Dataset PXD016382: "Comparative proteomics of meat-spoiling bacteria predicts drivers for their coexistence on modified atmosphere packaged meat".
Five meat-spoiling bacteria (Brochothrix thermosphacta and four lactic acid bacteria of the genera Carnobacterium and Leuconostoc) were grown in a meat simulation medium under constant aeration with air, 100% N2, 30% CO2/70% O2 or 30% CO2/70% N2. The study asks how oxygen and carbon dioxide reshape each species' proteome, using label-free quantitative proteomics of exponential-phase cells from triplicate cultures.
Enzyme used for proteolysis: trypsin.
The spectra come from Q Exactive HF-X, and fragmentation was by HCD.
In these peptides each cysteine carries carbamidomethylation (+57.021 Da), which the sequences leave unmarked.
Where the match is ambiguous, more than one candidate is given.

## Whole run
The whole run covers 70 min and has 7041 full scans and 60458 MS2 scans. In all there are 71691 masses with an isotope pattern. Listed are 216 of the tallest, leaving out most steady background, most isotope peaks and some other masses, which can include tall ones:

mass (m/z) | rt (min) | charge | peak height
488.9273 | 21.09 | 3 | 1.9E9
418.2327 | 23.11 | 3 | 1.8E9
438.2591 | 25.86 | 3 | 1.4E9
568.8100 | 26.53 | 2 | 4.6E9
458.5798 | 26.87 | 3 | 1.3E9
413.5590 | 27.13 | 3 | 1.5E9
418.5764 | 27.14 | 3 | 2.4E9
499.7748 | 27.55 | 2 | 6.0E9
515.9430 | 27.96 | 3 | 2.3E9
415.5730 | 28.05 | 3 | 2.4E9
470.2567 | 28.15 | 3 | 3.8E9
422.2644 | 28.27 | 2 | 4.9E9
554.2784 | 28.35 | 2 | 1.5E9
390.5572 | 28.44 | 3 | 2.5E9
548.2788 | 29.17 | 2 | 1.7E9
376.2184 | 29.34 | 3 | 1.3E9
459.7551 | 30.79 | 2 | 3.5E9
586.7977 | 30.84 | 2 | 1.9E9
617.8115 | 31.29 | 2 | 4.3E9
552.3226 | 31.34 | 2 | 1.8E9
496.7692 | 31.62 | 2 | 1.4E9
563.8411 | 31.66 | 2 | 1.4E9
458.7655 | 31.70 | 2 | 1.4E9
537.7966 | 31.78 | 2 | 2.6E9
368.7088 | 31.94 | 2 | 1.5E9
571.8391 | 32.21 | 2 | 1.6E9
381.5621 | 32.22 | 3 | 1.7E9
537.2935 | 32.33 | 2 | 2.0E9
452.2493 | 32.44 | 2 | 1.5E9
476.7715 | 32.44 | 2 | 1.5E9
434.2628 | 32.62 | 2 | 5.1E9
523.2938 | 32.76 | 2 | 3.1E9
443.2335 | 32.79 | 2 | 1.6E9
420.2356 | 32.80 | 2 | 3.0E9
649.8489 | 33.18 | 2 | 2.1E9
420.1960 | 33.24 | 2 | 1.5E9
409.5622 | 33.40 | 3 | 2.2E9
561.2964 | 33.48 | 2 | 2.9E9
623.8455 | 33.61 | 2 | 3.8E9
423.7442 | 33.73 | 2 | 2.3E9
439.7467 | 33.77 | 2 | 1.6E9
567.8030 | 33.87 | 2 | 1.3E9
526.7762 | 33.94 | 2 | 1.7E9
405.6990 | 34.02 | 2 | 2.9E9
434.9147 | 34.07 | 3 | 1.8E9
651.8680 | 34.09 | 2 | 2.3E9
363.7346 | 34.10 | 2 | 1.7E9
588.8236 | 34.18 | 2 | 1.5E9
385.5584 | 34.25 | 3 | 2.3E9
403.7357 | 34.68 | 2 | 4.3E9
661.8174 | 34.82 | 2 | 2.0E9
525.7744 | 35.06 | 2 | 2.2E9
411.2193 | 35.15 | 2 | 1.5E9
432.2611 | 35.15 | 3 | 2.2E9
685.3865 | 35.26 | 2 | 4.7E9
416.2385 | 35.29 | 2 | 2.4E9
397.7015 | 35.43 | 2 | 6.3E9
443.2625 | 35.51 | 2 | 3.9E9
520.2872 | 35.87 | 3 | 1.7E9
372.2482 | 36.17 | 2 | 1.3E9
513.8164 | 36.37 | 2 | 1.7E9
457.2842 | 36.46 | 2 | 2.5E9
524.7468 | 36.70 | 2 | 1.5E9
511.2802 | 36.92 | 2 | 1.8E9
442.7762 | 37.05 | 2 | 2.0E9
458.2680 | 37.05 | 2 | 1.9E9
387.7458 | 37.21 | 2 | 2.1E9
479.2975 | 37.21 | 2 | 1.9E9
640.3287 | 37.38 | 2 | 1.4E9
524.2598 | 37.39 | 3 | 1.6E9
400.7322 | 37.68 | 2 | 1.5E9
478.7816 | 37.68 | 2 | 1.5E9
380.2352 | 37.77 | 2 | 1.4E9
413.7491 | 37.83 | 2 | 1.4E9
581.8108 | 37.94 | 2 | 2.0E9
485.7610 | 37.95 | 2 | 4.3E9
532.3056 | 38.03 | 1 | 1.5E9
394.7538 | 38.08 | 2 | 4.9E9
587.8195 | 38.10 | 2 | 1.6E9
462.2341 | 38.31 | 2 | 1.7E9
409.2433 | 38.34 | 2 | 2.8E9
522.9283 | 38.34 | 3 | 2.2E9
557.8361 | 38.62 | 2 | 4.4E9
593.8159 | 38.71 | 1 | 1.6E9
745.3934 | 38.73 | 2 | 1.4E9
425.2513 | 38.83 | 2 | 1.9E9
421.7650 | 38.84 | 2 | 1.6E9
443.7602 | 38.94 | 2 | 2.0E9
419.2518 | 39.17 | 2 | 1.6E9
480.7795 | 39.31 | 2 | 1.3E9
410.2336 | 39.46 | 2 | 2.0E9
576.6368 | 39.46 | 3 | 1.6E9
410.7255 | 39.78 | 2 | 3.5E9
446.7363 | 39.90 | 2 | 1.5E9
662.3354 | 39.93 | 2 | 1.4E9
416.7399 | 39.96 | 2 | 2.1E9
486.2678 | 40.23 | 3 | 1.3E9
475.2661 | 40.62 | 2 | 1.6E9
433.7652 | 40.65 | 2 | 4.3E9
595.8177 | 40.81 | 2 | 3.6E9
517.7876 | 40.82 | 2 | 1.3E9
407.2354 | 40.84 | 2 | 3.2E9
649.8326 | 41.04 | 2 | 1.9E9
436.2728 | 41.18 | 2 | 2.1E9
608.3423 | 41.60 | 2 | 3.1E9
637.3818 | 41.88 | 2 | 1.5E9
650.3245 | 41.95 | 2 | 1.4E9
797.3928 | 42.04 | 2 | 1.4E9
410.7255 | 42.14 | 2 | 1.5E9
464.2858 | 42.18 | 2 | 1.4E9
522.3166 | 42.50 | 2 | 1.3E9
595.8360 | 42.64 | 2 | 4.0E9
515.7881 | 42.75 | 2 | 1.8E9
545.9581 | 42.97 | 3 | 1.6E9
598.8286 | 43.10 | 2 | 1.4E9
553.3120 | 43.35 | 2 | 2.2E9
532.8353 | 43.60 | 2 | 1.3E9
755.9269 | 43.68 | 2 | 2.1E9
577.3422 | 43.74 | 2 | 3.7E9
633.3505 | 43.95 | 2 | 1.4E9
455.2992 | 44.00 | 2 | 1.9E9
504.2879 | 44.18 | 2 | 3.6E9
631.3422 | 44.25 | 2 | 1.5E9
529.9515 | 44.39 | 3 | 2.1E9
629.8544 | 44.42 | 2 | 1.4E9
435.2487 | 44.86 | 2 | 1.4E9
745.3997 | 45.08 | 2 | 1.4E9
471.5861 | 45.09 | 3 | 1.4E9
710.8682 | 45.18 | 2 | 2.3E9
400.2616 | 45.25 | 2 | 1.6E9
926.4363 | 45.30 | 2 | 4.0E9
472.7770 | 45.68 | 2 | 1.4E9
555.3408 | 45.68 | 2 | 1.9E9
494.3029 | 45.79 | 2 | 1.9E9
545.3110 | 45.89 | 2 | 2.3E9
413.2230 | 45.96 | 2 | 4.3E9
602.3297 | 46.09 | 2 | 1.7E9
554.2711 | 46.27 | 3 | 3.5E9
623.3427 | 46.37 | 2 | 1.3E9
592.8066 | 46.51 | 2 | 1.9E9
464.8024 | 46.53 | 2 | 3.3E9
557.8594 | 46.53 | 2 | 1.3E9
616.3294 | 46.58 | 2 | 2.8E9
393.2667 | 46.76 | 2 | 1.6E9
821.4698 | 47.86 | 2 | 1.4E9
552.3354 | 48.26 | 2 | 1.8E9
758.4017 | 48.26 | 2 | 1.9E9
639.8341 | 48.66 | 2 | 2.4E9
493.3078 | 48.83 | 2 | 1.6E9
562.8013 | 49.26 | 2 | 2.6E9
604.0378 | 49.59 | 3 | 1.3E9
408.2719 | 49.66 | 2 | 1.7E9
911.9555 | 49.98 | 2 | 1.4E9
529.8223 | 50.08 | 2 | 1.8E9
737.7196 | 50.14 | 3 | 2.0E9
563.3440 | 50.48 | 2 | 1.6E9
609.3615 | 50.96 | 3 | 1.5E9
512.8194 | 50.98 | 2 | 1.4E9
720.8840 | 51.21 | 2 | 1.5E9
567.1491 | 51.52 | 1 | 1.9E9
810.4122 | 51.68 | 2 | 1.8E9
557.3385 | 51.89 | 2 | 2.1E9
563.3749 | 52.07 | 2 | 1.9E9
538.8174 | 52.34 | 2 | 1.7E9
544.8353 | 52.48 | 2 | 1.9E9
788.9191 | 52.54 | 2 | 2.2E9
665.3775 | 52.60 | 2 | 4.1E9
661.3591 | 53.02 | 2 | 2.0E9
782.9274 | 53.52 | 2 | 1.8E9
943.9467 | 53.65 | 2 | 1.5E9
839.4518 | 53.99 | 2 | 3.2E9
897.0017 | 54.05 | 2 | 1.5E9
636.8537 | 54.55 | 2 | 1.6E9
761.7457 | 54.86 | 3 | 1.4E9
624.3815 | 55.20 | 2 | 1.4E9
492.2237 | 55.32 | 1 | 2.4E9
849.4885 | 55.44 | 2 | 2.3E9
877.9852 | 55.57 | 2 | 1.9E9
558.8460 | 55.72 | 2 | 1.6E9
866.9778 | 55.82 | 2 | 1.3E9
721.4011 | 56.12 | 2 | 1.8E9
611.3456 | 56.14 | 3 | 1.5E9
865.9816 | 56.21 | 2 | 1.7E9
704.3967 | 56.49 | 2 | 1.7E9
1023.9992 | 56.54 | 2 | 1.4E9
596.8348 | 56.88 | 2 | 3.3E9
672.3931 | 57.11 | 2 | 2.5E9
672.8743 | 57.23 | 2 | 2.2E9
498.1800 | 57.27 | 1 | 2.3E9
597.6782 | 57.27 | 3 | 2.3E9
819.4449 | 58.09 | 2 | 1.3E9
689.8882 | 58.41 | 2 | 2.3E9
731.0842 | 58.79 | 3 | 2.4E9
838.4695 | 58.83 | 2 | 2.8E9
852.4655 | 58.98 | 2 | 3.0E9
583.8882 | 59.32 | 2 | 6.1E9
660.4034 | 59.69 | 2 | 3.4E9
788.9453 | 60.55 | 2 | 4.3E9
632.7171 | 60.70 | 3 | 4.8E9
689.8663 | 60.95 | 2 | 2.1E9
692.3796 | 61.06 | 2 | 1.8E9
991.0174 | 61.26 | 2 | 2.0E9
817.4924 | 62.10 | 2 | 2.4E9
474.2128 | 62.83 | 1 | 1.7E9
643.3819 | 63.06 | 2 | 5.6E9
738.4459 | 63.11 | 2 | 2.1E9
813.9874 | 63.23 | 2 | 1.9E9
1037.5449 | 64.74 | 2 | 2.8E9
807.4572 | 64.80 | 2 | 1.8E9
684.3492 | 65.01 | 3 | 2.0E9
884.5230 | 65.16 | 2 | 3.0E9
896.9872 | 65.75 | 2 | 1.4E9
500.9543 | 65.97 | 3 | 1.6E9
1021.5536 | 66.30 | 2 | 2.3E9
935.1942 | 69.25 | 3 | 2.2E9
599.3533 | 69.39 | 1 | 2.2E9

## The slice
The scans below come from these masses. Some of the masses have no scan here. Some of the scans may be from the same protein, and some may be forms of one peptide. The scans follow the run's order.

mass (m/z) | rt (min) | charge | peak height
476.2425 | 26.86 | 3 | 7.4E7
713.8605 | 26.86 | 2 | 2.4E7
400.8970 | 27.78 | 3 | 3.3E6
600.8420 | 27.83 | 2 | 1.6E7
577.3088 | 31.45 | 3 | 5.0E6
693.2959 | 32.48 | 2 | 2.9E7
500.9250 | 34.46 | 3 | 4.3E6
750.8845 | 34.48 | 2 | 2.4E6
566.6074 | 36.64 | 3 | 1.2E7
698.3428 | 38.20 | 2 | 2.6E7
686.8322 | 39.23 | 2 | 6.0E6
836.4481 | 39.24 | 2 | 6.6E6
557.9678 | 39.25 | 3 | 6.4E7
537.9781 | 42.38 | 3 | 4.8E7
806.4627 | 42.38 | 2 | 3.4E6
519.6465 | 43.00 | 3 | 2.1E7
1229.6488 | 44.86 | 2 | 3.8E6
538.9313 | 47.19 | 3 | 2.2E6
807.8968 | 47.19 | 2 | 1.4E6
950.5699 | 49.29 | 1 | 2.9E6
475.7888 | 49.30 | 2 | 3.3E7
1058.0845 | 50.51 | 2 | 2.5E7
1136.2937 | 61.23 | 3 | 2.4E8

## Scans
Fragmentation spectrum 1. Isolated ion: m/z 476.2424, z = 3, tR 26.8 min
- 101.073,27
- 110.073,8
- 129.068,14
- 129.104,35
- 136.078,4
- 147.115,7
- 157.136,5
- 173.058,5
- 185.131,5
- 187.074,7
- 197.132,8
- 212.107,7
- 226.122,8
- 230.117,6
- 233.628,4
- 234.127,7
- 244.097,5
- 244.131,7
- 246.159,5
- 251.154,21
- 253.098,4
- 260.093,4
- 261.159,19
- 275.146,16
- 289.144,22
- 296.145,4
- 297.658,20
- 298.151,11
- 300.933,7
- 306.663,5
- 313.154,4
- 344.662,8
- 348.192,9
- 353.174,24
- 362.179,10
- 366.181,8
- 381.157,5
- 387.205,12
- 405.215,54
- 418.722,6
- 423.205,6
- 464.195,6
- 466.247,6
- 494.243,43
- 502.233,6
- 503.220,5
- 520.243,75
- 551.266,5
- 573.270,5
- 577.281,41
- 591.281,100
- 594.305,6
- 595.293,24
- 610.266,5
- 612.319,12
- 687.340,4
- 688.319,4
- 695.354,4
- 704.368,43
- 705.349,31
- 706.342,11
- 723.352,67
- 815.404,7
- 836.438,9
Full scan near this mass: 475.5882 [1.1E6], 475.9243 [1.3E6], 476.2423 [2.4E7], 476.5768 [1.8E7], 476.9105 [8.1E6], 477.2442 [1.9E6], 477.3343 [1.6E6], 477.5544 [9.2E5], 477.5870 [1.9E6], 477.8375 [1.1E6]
Peptide call: LHDGATQLADGSNK - 0.99
Protein: DUF3533 domain-containing protein (CNY62_10270, A0A291C051)
Marked peaks:
ion	m/z
y1	147.115
y2	261.159
y3	348.192
y4	405.215
y5	520.243
y6	591.281
y6²⁺	296.145
y7	704.368
b2	251.154
b3	366.181
b4	423.205
b4²⁺	212.107
b5	494.243
b6	595.293
b6²⁺	298.151
b7	723.352
b7²⁺	362.179
b8	836.438
b8²⁺	418.722
y1-H2O	129.104
y2-NH3	244.131
y4-H2O	387.205
y5-H2O	502.233
y5-NH3	503.220
y6-H2O	573.270
y7-NH3	687.340
y8-NH3	815.404
b6-H2O	577.281
b6-H2O²⁺	289.144
b7-H2O²⁺	353.174
a5	466.247
a7	695.354
int GA	129.068
int LA-CO	157.136
int DG	173.058
int LA	185.131
int AD	187.074
int TQ	230.117
int DGA	244.097
int HD	253.098
int DGS	260.093
int HDGA	381.157
immonium Q	101.073
immonium H	110.073

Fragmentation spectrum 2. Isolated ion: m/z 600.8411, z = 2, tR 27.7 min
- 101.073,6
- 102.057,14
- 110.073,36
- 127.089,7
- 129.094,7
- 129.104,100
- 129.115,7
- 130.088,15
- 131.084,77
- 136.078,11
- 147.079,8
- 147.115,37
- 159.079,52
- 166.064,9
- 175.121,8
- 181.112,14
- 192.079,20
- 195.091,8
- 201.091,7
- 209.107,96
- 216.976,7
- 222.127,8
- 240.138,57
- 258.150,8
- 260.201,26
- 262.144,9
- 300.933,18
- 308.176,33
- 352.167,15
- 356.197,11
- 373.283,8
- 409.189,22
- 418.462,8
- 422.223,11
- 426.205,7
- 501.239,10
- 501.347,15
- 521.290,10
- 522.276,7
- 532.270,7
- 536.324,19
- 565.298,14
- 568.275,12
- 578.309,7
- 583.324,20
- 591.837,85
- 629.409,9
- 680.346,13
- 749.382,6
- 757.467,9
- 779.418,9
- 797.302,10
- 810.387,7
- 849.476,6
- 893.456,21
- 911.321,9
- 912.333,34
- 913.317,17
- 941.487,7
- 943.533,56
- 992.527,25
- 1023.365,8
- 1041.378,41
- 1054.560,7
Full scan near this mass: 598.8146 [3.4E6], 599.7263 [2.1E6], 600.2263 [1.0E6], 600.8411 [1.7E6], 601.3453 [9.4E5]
Peptide call: EKGEQQGALLK - 0.99
Protein: DUF3533 domain-containing protein (CNY62_10270, A0A291C051)
Marked peaks:
ion	m/z
y1	147.115
y2	260.201
y3	373.283
y5	501.347
y6	629.409
y7	757.467
y9	943.533
y10²⁺	536.324
b2	258.150
b9	941.487
b10	1054.560
y1-H2O	129.104
y1-NH3	130.088
b2-H2O	240.138
b4-H2O	426.205
b8-H2O	810.387
a1	102.057
parent-H2O²⁺	591.837
immonium Q	101.073

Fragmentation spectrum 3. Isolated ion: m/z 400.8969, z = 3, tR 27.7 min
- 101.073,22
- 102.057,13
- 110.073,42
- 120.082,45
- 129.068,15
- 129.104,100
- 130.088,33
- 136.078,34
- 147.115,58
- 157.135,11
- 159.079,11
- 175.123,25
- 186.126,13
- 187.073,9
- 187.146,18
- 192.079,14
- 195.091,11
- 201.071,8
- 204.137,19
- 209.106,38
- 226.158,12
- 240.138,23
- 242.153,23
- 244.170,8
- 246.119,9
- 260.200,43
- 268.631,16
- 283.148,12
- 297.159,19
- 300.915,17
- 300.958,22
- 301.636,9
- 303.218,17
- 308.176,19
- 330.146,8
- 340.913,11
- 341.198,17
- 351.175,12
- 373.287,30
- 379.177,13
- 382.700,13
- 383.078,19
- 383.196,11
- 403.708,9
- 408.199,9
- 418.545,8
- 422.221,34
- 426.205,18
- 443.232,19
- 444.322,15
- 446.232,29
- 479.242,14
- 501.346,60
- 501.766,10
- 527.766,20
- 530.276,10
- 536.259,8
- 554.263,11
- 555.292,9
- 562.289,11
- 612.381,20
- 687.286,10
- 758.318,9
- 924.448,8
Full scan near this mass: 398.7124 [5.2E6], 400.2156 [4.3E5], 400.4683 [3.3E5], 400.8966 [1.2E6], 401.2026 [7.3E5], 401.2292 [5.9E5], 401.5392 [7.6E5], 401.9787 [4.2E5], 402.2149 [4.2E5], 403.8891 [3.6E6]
Same neutral mass as scan 2, at another charge and at about the same time. The peaks in common include scan 2's y1, y2, y3 and y5.
Peptide call: EKGEQQGALLK - 0.99
Protein: DUF3533 domain-containing protein (CNY62_10270, A0A291C051)
Marked peaks:
ion	m/z
y1	147.115
y2	260.200
y3	373.287
y3²⁺	187.146
y4	444.322
y5	501.346
b7²⁺	379.177
y1-H2O	129.104
y1-NH3	130.088
y6-NH3	612.381
b2-H2O	240.138
b3-H2O	297.159
b4-H2O	426.205
b5-H2O	554.263
b9-NH3	924.448
a1	102.057
int GAL	242.153
int KGEQ	443.232
immonium Q	101.073

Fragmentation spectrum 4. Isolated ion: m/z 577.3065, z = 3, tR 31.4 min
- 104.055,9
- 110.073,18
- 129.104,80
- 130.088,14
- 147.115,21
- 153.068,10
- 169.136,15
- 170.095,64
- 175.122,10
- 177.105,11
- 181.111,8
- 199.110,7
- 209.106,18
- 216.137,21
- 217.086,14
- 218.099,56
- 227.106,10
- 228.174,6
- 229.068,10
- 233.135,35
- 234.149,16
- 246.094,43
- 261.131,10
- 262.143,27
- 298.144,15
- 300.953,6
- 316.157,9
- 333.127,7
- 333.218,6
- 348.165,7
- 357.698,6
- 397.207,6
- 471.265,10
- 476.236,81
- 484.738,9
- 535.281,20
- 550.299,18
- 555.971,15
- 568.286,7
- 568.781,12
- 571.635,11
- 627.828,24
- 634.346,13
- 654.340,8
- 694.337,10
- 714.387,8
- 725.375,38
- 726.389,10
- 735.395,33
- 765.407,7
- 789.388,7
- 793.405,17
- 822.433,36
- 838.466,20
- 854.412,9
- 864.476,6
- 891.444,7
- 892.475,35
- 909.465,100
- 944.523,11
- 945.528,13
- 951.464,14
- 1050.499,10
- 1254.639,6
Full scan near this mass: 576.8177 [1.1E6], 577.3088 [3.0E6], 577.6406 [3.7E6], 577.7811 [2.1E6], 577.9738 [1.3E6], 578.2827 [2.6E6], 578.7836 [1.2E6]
Peptide call: M[Oxidation]ISKPTDLNHTEISK - 0.99
Protein: DUF3533 domain-containing protein (CNY62_10270, A0A291C051)
Marked peaks:
ion	m/z
y1	147.115
y2	234.149
y6	714.387
y6²⁺	357.698
y8²⁺	471.265
y11²⁺	627.828
y13²⁺	735.395
b2	261.131
b3	348.165
b7	789.388
b11	1254.639
y1-H2O	129.104
y1-NH3	130.088
y2-H2O	216.137
y13-H2O²⁺	726.389
b10-H2O²⁺	568.286
b10-NH3²⁺	568.781
a2	233.135
parent-CH4SO³⁺	555.971
parent-NH3³⁺	571.635
immonium M	104.055
immonium H	110.073

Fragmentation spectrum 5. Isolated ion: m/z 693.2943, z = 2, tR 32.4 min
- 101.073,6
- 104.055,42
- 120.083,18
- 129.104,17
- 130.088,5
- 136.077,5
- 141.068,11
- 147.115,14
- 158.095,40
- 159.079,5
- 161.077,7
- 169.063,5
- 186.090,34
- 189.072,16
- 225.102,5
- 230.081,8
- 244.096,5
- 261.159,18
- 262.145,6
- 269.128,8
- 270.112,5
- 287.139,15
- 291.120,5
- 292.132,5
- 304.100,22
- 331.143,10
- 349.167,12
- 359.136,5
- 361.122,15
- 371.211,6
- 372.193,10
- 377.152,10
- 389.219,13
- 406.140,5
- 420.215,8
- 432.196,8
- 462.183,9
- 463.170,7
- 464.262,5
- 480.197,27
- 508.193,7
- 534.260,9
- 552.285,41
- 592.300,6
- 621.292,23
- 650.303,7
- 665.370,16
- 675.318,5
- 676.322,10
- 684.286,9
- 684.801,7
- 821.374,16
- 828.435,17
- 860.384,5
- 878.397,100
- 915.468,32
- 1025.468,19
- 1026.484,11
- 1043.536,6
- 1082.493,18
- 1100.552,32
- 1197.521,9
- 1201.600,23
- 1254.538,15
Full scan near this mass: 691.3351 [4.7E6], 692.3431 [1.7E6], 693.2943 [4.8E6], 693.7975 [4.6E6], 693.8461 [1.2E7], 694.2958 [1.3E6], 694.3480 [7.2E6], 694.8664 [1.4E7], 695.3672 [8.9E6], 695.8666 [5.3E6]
Peptide call: MGDGFGEASNASDK - 0.99
Protein: DUF3533 domain-containing protein (CNY62_10270, A0A291C051)
Marked peaks:
ion	m/z
y1	147.115
y2	262.145
y4	420.215
y5	534.260
y6	621.292
y8	821.374
y9	878.397
y10	1025.468
y11	1082.493
y12	1197.521
y13	1254.538
b2	189.072
b3	304.100
b4	361.122
b5	508.193
y1-H2O	129.104
y1-NH3	130.088
y9-H2O	860.384
a2	161.077
a5	480.197
parent-H2O²⁺	684.286
int AS-H2O	141.068
int AS	159.079
int GDG	230.081
int GDGF	377.152
immonium M	104.055
immonium F	120.083
Likely also present: NATGQSYIYQNK (2+, m/z 693.84): b2 186.090, y2 261.159, b3 287.139, y3 389.219, y4 552.285, y5 665.370, y6 828.435, y7 915.468, y8 1043.536, y9 1100.552, y10 1201.600

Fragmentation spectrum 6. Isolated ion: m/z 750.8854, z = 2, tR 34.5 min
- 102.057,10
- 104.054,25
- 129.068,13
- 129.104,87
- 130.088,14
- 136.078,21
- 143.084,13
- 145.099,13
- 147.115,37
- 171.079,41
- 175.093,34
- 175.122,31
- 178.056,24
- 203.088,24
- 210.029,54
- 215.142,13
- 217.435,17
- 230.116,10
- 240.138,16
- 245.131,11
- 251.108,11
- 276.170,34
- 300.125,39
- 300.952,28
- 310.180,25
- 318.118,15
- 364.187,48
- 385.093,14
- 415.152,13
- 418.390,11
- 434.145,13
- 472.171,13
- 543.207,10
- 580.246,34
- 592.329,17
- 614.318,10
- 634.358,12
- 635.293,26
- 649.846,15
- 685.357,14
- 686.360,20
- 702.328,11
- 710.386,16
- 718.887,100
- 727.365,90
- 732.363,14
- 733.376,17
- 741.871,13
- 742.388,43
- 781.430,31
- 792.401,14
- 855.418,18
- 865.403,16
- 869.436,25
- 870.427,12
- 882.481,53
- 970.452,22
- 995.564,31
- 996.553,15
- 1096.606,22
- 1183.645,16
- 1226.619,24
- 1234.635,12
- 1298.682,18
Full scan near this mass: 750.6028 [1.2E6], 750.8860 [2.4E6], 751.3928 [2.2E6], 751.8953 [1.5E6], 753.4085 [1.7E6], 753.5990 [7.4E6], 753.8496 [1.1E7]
Peptide call: MADSTLTFQSGSKK - 0.99
Protein: DUF3533 domain-containing protein (CNY62_10270, A0A291C051)
Marked peaks:
ion	m/z
y1	147.115
y6	634.358
y7	781.430
y8	882.481
y9	995.564
y10	1096.606
y11	1183.645
y11²⁺	592.329
y12	1298.682
y12²⁺	649.846
y13²⁺	685.357
b2	203.088
b3	318.118
y1-H2O	129.104
y1-NH3	130.088
b7-H2O	702.328
a2	175.093
parent-H2O²⁺	741.871
immonium M	104.054

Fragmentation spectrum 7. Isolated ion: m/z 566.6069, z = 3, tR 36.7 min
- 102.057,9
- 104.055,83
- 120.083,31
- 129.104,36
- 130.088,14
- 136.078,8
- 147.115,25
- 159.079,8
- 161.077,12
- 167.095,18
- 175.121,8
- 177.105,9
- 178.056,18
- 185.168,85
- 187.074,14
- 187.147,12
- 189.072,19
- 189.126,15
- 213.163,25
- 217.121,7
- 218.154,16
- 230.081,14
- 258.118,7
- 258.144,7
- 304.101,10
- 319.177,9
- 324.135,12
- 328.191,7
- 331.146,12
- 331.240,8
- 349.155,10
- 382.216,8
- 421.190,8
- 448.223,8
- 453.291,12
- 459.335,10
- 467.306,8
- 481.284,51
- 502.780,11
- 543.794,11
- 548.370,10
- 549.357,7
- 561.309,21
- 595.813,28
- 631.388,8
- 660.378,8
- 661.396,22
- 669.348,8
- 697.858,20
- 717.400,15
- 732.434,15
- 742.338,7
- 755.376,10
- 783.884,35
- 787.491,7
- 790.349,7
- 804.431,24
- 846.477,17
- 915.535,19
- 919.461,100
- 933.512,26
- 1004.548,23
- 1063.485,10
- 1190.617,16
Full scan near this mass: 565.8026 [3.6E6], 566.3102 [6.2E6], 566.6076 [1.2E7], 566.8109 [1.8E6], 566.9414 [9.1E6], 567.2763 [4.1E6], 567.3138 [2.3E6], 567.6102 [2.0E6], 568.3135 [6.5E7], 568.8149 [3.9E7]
Against scan 5, this peptide measures about 312.22 Da heavier. The peaks in common include scan 5's b2, b3 and y1. Moved by the same mass: that scan's y4 to 732.434 (y7 here), y5 to 846.477 (y8 here), y6 to 933.512 (y9 here), y9 to 1190.617 (y12 here).
Peptide call: MGDGFGEASNASDKLAK - 0.99
Protein: DUF3533 domain-containing protein (CNY62_10270, A0A291C051)
Marked peaks:
ion	m/z
y1	147.115
y2	218.154
y3	331.240
y4	459.335
y6	661.396
y7	732.434
y8	846.477
y9	933.512
y10	1004.548
y10²⁺	502.780
y12	1190.617
y12²⁺	595.813
y13²⁺	669.348
y14²⁺	697.858
y15²⁺	755.376
y16²⁺	783.884
b2	189.072
b3	304.101
y1-H2O	129.104
y1-NH3	130.088
a2	161.077
int GDG	230.081
immonium E	102.057
immonium M	104.055
immonium F	120.083

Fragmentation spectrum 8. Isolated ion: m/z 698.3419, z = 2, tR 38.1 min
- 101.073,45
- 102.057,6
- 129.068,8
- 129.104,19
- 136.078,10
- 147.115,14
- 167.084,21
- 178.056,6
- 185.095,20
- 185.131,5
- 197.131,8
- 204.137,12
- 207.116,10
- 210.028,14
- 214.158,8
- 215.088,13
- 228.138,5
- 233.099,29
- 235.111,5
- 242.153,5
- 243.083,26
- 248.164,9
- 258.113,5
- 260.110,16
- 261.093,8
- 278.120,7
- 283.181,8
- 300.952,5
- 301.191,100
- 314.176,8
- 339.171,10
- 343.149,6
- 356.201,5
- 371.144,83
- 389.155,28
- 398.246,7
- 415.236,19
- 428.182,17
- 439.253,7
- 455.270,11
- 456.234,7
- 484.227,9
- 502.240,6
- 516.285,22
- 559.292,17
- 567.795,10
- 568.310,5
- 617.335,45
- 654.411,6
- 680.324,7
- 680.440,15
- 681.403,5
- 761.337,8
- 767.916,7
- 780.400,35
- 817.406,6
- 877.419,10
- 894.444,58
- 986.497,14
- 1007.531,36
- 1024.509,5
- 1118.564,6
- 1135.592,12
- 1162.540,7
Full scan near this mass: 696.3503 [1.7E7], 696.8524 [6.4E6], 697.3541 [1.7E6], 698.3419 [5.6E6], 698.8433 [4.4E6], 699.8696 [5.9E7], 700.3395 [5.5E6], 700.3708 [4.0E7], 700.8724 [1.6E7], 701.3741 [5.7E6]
Peptide call: EMQLNYTTNPGK - 0.99
Protein: DUF3533 domain-containing protein (CNY62_10270, A0A291C051)
Marked peaks:
ion	m/z
y1	147.115
y2	204.137
y3	301.191
y4	415.236
y5	516.285
y6	617.335
y7	780.400
y8	894.444
y9	1007.531
y10	1135.592
b2	261.093
b3	389.155
b4	502.240
y1-H2O	129.104
y3-H2O	283.181
y8-NH3	877.419
y10-NH3	1118.564
y10-H2O²⁺	559.292
b2-H2O	243.083
b3-H2O	371.144
b4-H2O	484.227
b6-H2O	761.337
a1	102.057
a2	233.099
int QL-CO	214.158
int LN	228.138
int QL	242.153
int MQ	260.110
int NY	278.120
int QLN	356.201
immonium Q	101.073
immonium Y	136.078

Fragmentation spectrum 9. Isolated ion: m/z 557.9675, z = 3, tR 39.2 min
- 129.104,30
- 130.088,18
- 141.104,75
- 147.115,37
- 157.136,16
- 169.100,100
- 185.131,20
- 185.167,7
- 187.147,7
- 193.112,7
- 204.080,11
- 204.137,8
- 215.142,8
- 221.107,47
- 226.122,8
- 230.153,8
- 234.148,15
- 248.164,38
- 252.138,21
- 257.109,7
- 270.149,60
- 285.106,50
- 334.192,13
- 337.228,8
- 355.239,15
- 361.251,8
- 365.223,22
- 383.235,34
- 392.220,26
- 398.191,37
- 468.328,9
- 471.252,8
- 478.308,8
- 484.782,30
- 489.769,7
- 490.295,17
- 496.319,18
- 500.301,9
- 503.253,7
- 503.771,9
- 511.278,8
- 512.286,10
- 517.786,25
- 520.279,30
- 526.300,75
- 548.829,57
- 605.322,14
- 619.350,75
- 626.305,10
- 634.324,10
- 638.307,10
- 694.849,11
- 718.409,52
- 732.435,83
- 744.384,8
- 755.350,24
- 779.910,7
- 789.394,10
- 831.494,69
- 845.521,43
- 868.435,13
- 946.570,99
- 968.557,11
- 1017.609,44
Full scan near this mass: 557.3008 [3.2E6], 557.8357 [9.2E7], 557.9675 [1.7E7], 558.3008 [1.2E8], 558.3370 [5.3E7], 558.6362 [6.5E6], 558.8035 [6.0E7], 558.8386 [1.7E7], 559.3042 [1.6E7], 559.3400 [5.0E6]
Peptide call: IAVINEDKPVEMEGK - 0.90
Protein: DUF3533 domain-containing protein (CNY62_10270, A0A291C051)
Marked peaks:
ion	m/z
y1	147.115
y2	204.137
y7	789.394
y11²⁺	638.307
y12²⁺	694.849
y13²⁺	744.384
y14²⁺	779.910
b2	185.131
y1-H2O	129.104
y1-NH3	130.088
a2	157.136
Likely also present: M[Oxidation]HILDEITK (2+, m/z 558.30): y2 248.164, b2 285.106, y3 361.251, b3 398.191, y4 490.295, b4 511.278, y5 605.322, b5 626.305, y6 718.409, b6 755.350, y7 831.494, b7 868.435, y8 968.557

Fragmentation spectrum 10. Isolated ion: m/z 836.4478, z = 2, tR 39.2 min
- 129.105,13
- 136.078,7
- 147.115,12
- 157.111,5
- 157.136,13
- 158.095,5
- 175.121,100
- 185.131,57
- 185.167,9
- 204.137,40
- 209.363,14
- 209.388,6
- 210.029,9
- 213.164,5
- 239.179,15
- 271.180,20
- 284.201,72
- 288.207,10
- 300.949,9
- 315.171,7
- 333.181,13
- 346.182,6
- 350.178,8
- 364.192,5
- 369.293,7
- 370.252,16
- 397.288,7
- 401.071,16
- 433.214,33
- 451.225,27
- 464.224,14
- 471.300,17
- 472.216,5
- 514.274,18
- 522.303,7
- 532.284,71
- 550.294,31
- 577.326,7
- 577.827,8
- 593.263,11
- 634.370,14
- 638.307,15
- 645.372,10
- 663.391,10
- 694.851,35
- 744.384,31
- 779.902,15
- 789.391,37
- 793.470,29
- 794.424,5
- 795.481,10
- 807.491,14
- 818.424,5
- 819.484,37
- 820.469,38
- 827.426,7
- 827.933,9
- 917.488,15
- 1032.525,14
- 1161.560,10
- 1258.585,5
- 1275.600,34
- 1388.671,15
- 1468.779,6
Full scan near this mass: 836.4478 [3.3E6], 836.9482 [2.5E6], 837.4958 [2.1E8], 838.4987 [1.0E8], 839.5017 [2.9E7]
The same neutral mass as scan 9, at another charge and at about the same time. The peaks in common include that scan's b2, y1, y2, y7, y11²⁺, y12²⁺, y13²⁺ and y14²⁺.
Peptide call: IAVINEDKPVEMEGK - 0.99
Protein: DUF3533 domain-containing protein (CNY62_10270, A0A291C051)
Marked peaks:
ion	m/z
y1	147.115
y2	204.137
y3	333.181
y4	464.224
y5	593.263
y7	789.391
y8	917.488
y9	1032.525
y10	1161.560
y11	1275.600
y11²⁺	638.307
y12²⁺	694.851
y13²⁺	744.384
y14²⁺	779.902
b2	185.131
b3	284.201
b4	397.288
y1-H2O	129.105
y3-H2O	315.171
y11-NH3	1258.585
a2	157.136
a4	369.293
parent-NH3²⁺	827.933
int VI-CO	185.167
int VI	213.164

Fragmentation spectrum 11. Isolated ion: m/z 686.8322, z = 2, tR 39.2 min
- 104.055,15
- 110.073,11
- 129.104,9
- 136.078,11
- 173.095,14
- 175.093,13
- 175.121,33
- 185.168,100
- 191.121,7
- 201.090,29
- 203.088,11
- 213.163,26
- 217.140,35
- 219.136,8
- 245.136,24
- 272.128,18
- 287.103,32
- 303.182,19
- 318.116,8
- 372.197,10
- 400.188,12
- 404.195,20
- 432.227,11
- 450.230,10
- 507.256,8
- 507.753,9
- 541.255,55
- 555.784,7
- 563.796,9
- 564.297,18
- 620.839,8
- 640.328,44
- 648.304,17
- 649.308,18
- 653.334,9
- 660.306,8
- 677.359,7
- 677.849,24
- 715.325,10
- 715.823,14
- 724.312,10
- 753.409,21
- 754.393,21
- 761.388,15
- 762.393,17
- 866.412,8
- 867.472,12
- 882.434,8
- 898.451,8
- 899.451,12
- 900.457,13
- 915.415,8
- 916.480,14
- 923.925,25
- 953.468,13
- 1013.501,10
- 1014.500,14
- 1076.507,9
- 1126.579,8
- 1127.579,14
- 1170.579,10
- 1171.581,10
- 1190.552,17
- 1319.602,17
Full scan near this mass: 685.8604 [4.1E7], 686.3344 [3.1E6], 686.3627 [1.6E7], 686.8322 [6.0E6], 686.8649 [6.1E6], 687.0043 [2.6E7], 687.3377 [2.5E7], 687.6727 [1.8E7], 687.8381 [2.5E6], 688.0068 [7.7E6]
Against scan 6, the neutral mass is about 128.11 Da lighter. The peaks in common include that scan's b2 and b3. Moved by the same mass: scan 6's y7 to 653.334 (y6 here), y9 to 867.472 (y8 here), y12 to 1170.579 (y11 here).
Peptide call: MADSTLTFQSGSK - 0.90
Protein: DUF3533 domain-containing protein (CNY62_10270, A0A291C051)
Marked peaks:
ion	m/z
y6	653.334
y8	867.472
y11	1170.579
b2	203.088
b3	318.116
y1-H2O	129.104
a2	175.093
immonium M	104.055
y11 iso1	1171.581
Likely also present: IVNGNIQENCYIVHNDR (3+, m/z 686.67): y1 175.121, b2 213.163, y3 404.195, y4 541.255, y5 640.328, y6 753.409, y7 916.480, y8 1076.507, y9 1190.552, y10 1319.602

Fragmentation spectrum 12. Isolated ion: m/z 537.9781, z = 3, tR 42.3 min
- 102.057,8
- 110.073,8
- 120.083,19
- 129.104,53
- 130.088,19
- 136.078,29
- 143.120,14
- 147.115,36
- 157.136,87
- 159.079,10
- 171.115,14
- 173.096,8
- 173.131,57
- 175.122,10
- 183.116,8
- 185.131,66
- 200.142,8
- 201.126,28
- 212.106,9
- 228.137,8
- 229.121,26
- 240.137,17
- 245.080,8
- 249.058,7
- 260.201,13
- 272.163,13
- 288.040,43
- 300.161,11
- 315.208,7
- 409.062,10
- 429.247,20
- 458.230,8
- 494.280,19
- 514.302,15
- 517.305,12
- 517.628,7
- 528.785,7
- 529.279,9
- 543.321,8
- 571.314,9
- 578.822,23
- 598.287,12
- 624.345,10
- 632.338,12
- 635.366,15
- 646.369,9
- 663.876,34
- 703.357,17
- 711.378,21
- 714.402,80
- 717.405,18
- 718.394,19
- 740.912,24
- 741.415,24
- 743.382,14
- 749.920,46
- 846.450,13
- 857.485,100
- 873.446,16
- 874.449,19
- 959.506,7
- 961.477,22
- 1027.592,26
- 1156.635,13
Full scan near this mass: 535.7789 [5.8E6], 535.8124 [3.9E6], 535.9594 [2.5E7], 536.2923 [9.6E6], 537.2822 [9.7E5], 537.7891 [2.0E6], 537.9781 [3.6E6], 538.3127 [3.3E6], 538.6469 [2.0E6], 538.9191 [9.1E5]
Peptide call: IATGLEGLPKDEQIK - 0.99
Protein: DUF3533 domain-containing protein (CNY62_10270, A0A291C051)
Marked peaks:
ion	m/z
y1	147.115
y2	260.201
y4	517.305
y5	632.338
y7	857.485
y7²⁺	429.247
y9	1027.592
y9²⁺	514.302
y10	1156.635
y10²⁺	578.822
y11²⁺	635.366
y12²⁺	663.876
y13²⁺	714.402
y14²⁺	749.920
b2	185.131
y1-H2O	129.104
y1-NH3	130.088
y14-H2O²⁺	740.912
b7-H2O	624.345
a2	157.136
int GL-CO	143.120
int TG	159.079
int GL	171.115
int AT	173.096
int DE	245.080
int TGL	272.163
int GLE	300.161
int PKDEQ	598.287
int PKDEQI	711.378
immonium E	102.057
y14-H2O²⁺ iso1	741.415

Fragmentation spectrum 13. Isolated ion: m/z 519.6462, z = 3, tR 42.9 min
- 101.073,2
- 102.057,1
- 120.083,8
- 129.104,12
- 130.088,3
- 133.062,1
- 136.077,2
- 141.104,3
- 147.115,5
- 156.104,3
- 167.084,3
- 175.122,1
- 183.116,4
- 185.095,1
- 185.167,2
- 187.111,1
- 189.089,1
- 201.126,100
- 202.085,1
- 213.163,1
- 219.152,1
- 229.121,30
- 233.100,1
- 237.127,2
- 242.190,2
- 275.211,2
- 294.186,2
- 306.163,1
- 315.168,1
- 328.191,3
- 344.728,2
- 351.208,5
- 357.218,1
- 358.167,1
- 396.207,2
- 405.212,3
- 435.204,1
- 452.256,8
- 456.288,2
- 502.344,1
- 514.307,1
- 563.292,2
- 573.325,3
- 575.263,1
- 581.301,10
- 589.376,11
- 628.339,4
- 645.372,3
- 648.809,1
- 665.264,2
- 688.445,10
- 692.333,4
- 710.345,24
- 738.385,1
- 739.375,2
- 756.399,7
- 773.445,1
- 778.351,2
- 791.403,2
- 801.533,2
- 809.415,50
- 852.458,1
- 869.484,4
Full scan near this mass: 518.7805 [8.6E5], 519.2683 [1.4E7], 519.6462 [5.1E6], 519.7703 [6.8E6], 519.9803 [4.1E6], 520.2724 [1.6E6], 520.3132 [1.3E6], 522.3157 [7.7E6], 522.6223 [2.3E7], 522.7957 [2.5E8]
Peptide call: KLDVGDQLVSNLKK - 0.99
Protein: DUF3533 domain-containing protein (CNY62_10270, A0A291C051)
Marked peaks:
ion	m/z
y1	147.115
y2	275.211
y4	502.344
y5	589.376
y6	688.445
y6²⁺	344.728
y7	801.533
b2	242.190
b3	357.218
b4	456.288
b6	628.339
b7	756.399
b8	869.484
y1-H2O	129.104
y1-NH3	130.088
b6-NH3²⁺	306.163
b7-H2O	738.385
b7-NH3	739.375
b8-NH3	852.458
immonium Q	101.073
Likely also present: DIVEETGFK (2+, m/z 519.27): b2 229.121, y2 294.186, b3 328.191, y3 351.208, y4 452.256, y5 581.301, y6 710.345, y7 809.415

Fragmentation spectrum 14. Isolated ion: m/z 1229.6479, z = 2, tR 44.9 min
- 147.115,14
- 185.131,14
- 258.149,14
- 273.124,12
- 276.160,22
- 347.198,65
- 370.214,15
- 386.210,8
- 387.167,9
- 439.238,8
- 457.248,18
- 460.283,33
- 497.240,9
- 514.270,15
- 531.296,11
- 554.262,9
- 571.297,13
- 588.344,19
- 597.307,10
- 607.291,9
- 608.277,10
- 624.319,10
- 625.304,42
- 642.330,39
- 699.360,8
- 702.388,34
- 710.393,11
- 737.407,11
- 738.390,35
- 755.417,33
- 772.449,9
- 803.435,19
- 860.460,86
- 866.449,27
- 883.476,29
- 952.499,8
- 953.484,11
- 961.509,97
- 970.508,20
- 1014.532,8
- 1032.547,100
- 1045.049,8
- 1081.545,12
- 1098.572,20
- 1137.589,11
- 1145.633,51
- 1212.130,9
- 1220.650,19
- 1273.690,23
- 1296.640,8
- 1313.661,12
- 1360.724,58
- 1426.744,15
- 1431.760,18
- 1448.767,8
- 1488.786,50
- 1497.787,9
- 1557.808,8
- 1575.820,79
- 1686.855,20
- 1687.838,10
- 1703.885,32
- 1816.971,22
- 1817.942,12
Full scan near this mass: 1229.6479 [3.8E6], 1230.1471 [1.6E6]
Peptide call: LAANSGQLQSGASQLATGTNQLAEK - 0.99
Protein: DUF3533 domain-containing protein (CNY62_10270, A0A291C051)
Marked peaks:
ion	m/z
y1	147.115
y2	276.160
y3	347.198
y4	460.283
y5	588.344
y6	702.388
y7	803.435
y8	860.460
y9	961.509
y10	1032.547
y11	1145.633
y12	1273.690
y13	1360.724
y14	1431.760
y15	1488.786
y16	1575.820
y17	1703.885
y18	1816.971
y21²⁺	1045.049
y23²⁺	1137.589
b2	185.131
b4	370.214
b5	457.248
b6	514.270
b7	642.330
b8	755.417
b9	883.476
b10	970.508
b12	1098.572
b14	1313.661
b15	1426.744
b16	1497.787
y2-H2O	258.149
y10-H2O	1014.532
y16-H2O	1557.808
y17-NH3	1686.855
b5-H2O	439.238
b6-NH3	497.240
b7-H2O	624.319
b7-NH3	625.304
b8-H2O	737.407
b8-NH3	738.390
b9-NH3	866.449
b10-H2O	952.499
b10-NH3	953.484
b12-NH3	1081.545
b14-NH3	1296.640
parent-H2O²⁺	1220.650
int ANS	273.124
int SGQL	386.210
int NSGQ	387.167

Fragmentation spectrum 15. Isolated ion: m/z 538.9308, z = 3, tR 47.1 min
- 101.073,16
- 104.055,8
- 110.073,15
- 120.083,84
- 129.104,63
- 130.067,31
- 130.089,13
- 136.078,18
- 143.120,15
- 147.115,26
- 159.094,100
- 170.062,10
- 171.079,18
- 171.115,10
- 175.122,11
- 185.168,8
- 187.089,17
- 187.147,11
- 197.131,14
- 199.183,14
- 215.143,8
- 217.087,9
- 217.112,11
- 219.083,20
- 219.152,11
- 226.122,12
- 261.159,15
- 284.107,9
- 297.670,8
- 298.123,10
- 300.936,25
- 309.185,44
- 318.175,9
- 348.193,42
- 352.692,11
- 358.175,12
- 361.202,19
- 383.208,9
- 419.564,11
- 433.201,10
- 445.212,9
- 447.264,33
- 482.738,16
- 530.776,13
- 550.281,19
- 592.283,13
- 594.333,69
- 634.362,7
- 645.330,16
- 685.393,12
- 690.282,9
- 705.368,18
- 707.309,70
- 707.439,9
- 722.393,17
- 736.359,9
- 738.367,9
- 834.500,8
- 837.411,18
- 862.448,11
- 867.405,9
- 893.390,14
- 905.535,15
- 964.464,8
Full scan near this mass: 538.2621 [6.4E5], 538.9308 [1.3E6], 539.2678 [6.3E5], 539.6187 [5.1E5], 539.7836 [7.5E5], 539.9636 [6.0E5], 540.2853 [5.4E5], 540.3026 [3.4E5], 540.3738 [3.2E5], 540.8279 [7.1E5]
Peptide call: KNDSFDWQFVSNK - 0.99
Protein: DUF3533 domain-containing protein (CNY62_10270, A0A291C051)
Marked peaks:
ion	m/z
y1	147.115
y2	261.159
y3	348.193
y4	447.264
y5	594.333
y5²⁺	297.670
y6	722.393
b3	358.175
b4	445.212
b5	592.283
b6	707.309
b7	893.390
y1-H2O	129.104
y1-NH3	130.089
y6-NH3	705.368
y6-H2O²⁺	352.692
b2-NH3	226.122
b3-NH3²⁺	171.079
b6-NH3	690.282
immonium Q	101.073
immonium F	120.083
immonium W	159.094

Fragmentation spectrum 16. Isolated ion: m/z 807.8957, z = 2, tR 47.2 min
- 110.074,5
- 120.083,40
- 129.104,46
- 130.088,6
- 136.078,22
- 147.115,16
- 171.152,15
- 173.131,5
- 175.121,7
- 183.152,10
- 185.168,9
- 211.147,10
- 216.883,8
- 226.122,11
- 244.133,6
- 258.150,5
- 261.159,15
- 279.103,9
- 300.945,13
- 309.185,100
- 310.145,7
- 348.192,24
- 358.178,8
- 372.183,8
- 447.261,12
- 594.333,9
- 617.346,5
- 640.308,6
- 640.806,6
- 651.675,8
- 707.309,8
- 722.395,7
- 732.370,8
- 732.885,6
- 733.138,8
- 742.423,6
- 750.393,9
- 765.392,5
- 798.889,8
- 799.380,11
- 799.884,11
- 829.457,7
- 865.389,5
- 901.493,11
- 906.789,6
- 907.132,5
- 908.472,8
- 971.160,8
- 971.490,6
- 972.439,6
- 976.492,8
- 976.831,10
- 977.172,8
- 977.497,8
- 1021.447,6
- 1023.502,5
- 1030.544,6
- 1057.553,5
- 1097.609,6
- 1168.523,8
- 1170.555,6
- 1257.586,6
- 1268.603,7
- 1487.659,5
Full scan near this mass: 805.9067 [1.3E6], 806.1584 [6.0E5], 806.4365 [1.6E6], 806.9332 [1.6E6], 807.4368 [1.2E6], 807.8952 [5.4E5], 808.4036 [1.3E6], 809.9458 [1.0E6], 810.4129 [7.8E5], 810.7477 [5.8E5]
The same neutral mass as scan 15, at another charge and at about the same time. The peaks in common include scan 15's b3, b6, y1, y2, y3, y4, y5 and y6.
Peptide call: KNDSFDWQFVSNK - 0.99
Protein: DUF3533 domain-containing protein (CNY62_10270, A0A291C051)
Marked peaks:
ion	m/z
y1	147.115
y2	261.159
y3	348.192
y4	447.261
y5	594.333
y6	722.395
y7	908.472
y8	1023.502
y9	1170.555
y10	1257.586
b3	358.178
b6	707.309
b8	1021.447
b9	1168.523
y1-H2O	129.104
y1-NH3	130.088
y2-NH3	244.133
b2-NH3	226.122
parent-H2O²⁺	798.889
parent-NH3²⁺	799.380
immonium F	120.083
parent-NH3²⁺ iso1	799.884

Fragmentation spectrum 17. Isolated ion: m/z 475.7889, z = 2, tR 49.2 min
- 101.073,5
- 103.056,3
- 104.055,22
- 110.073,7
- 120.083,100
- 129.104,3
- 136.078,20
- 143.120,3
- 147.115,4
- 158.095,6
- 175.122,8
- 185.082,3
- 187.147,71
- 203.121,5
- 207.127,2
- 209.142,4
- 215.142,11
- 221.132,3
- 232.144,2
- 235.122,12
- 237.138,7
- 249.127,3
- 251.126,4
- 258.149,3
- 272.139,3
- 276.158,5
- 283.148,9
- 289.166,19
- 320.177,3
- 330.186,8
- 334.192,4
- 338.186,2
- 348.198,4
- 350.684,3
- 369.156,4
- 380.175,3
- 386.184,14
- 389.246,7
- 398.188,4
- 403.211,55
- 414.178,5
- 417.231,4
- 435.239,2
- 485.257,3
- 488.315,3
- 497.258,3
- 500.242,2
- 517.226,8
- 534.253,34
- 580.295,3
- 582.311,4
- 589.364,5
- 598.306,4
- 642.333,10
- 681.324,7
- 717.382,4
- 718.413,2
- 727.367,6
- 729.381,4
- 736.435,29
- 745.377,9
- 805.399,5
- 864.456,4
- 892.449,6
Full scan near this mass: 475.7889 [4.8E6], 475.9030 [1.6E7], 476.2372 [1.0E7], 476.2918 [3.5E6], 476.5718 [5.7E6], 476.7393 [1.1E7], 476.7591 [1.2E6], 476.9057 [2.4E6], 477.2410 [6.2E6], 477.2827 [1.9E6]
Peptide call: TIFTVIEK - 0.99
Protein: DUF3533 domain-containing protein (CNY62_10270, A0A291C051)
Marked peaks:
ion	m/z
y1	147.115
y2	276.158
y3	389.246
y4	488.315
y5	589.364
y6	736.435
b2	215.142
y1-H2O	129.104
y2-H2O	258.149
a2	187.147
int FTV-H2O	330.186
int FTV	348.198
immonium F	120.083
Likely also present: YPHVTFFMNGGR (3+, m/z 475.90): y1 175.122, y2 232.144, y3 289.166, b3 398.188, y4 403.211, b4 497.258, y5 534.253, b5 598.306, y6 681.324, b6 745.377, b7 892.449

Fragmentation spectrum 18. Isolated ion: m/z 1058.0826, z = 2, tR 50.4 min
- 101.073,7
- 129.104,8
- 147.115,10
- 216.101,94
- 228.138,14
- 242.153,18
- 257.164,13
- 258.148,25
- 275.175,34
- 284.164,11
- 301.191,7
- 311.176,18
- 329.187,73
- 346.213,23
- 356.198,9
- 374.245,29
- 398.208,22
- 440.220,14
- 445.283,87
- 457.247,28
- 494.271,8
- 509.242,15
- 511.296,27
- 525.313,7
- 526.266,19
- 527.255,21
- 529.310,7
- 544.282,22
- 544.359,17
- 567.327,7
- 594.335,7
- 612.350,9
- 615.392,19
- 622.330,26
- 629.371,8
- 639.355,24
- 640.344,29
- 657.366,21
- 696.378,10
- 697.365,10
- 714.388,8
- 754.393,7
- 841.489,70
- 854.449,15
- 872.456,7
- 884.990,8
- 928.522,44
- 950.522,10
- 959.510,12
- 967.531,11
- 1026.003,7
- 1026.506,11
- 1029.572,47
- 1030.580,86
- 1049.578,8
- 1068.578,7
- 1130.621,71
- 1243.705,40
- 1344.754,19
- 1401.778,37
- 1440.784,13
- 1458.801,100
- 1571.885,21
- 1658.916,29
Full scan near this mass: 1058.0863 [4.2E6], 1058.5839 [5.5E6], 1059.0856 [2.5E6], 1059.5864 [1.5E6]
Peptide call: TNLQSLGGTLTTSPEAVAVQK - 0.99
Protein: DUF3533 domain-containing protein (CNY62_10270, A0A291C051)
Marked peaks:
ion	m/z
y1	147.115
y2	275.175
y3	374.245
y4	445.283
y6	615.392
y8	841.489
y9	928.522
y10	1029.572
y11	1130.621
y12	1243.705
y13	1344.754
y14	1401.778
y15	1458.801
y16	1571.885
y17	1658.916
b2	216.101
b3	329.187
b4	457.247
b5	544.282
b6	657.366
b7	714.388
b9	872.456
y1-H2O	129.104
y2-H2O	257.164
y2-NH3	258.148
y15-H2O	1440.784
y18-H2O²⁺	884.990
b3-H2O	311.176
b4-NH3	440.220
b5-H2O	526.266
b5-NH3	527.255
b6-H2O	639.355
b6-NH3	640.344
b7-H2O	696.378
b7-NH3	697.365
b9-H2O	854.449
b10-H2O	967.531
b11-H2O	1068.578
a3	301.191
a6	629.371
parent-NH3²⁺	1049.578
int NL	228.138
int LQ	242.153
int NLQ	356.198
immonium Q	101.073

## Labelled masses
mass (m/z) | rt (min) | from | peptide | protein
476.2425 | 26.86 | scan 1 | LHDGATQLADGSNK | DUF3533 domain-containing protein (A0A291C051)
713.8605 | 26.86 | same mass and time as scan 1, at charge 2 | LHDGATQLADGSNK | DUF3533 domain-containing protein (A0A291C051)
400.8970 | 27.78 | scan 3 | EKGEQQGALLK | DUF3533 domain-containing protein (A0A291C051)
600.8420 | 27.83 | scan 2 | EKGEQQGALLK | DUF3533 domain-containing protein (A0A291C051)
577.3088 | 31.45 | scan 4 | M[Oxidation]ISKPTDLNHTEISK | DUF3533 domain-containing protein (A0A291C051)
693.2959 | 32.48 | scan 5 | MGDGFGEASNASDK | DUF3533 domain-containing protein (A0A291C051)
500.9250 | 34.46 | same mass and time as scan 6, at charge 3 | MADSTLTFQSGSKK | DUF3533 domain-containing protein (A0A291C051)
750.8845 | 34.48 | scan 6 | MADSTLTFQSGSKK | DUF3533 domain-containing protein (A0A291C051)
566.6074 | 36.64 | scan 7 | MGDGFGEASNASDKLAK | DUF3533 domain-containing protein (A0A291C051)
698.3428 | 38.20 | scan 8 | EMQLNYTTNPGK | DUF3533 domain-containing protein (A0A291C051)
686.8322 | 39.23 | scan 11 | MADSTLTFQSGSK | DUF3533 domain-containing protein (A0A291C051)
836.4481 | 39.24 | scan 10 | IAVINEDKPVEMEGK | DUF3533 domain-containing protein (A0A291C051)
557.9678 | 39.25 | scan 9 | IAVINEDKPVEMEGK | DUF3533 domain-containing protein (A0A291C051)
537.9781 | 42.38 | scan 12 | IATGLEGLPKDEQIK | DUF3533 domain-containing protein (A0A291C051)
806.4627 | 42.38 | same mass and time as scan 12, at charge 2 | IATGLEGLPKDEQIK | DUF3533 domain-containing protein (A0A291C051)
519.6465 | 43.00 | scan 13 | KLDVGDQLVSNLKK | DUF3533 domain-containing protein (A0A291C051)
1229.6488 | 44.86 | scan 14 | LAANSGQLQSGASQLATGTNQLAEK | DUF3533 domain-containing protein (A0A291C051)
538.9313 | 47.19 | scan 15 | KNDSFDWQFVSNK | DUF3533 domain-containing protein (A0A291C051)
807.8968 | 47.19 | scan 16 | KNDSFDWQFVSNK | DUF3533 domain-containing protein (A0A291C051)
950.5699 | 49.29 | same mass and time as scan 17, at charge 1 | TIFTVIEK | DUF3533 domain-containing protein (A0A291C051)
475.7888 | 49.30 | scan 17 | TIFTVIEK | DUF3533 domain-containing protein (A0A291C051)
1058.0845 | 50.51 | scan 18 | TNLQSLGGTLTTSPEAVAVQK | DUF3533 domain-containing protein (A0A291C051)
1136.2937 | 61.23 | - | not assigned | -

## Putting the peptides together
- Scans 1, 2, 3, 4, 5, 6, 7, 8, 9, 10, 11, 12, 13, 14, 15, 16, 17 and 18: 15 peptides of DUF3533 domain-containing protein (CNY62_10270, A0A291C051). These scans cover residues 52-92, 128-139, 169-193, 212-225, 359-373, 414-434, 459-469, 632-656, 674-687 and 725-739 of its 939 residues.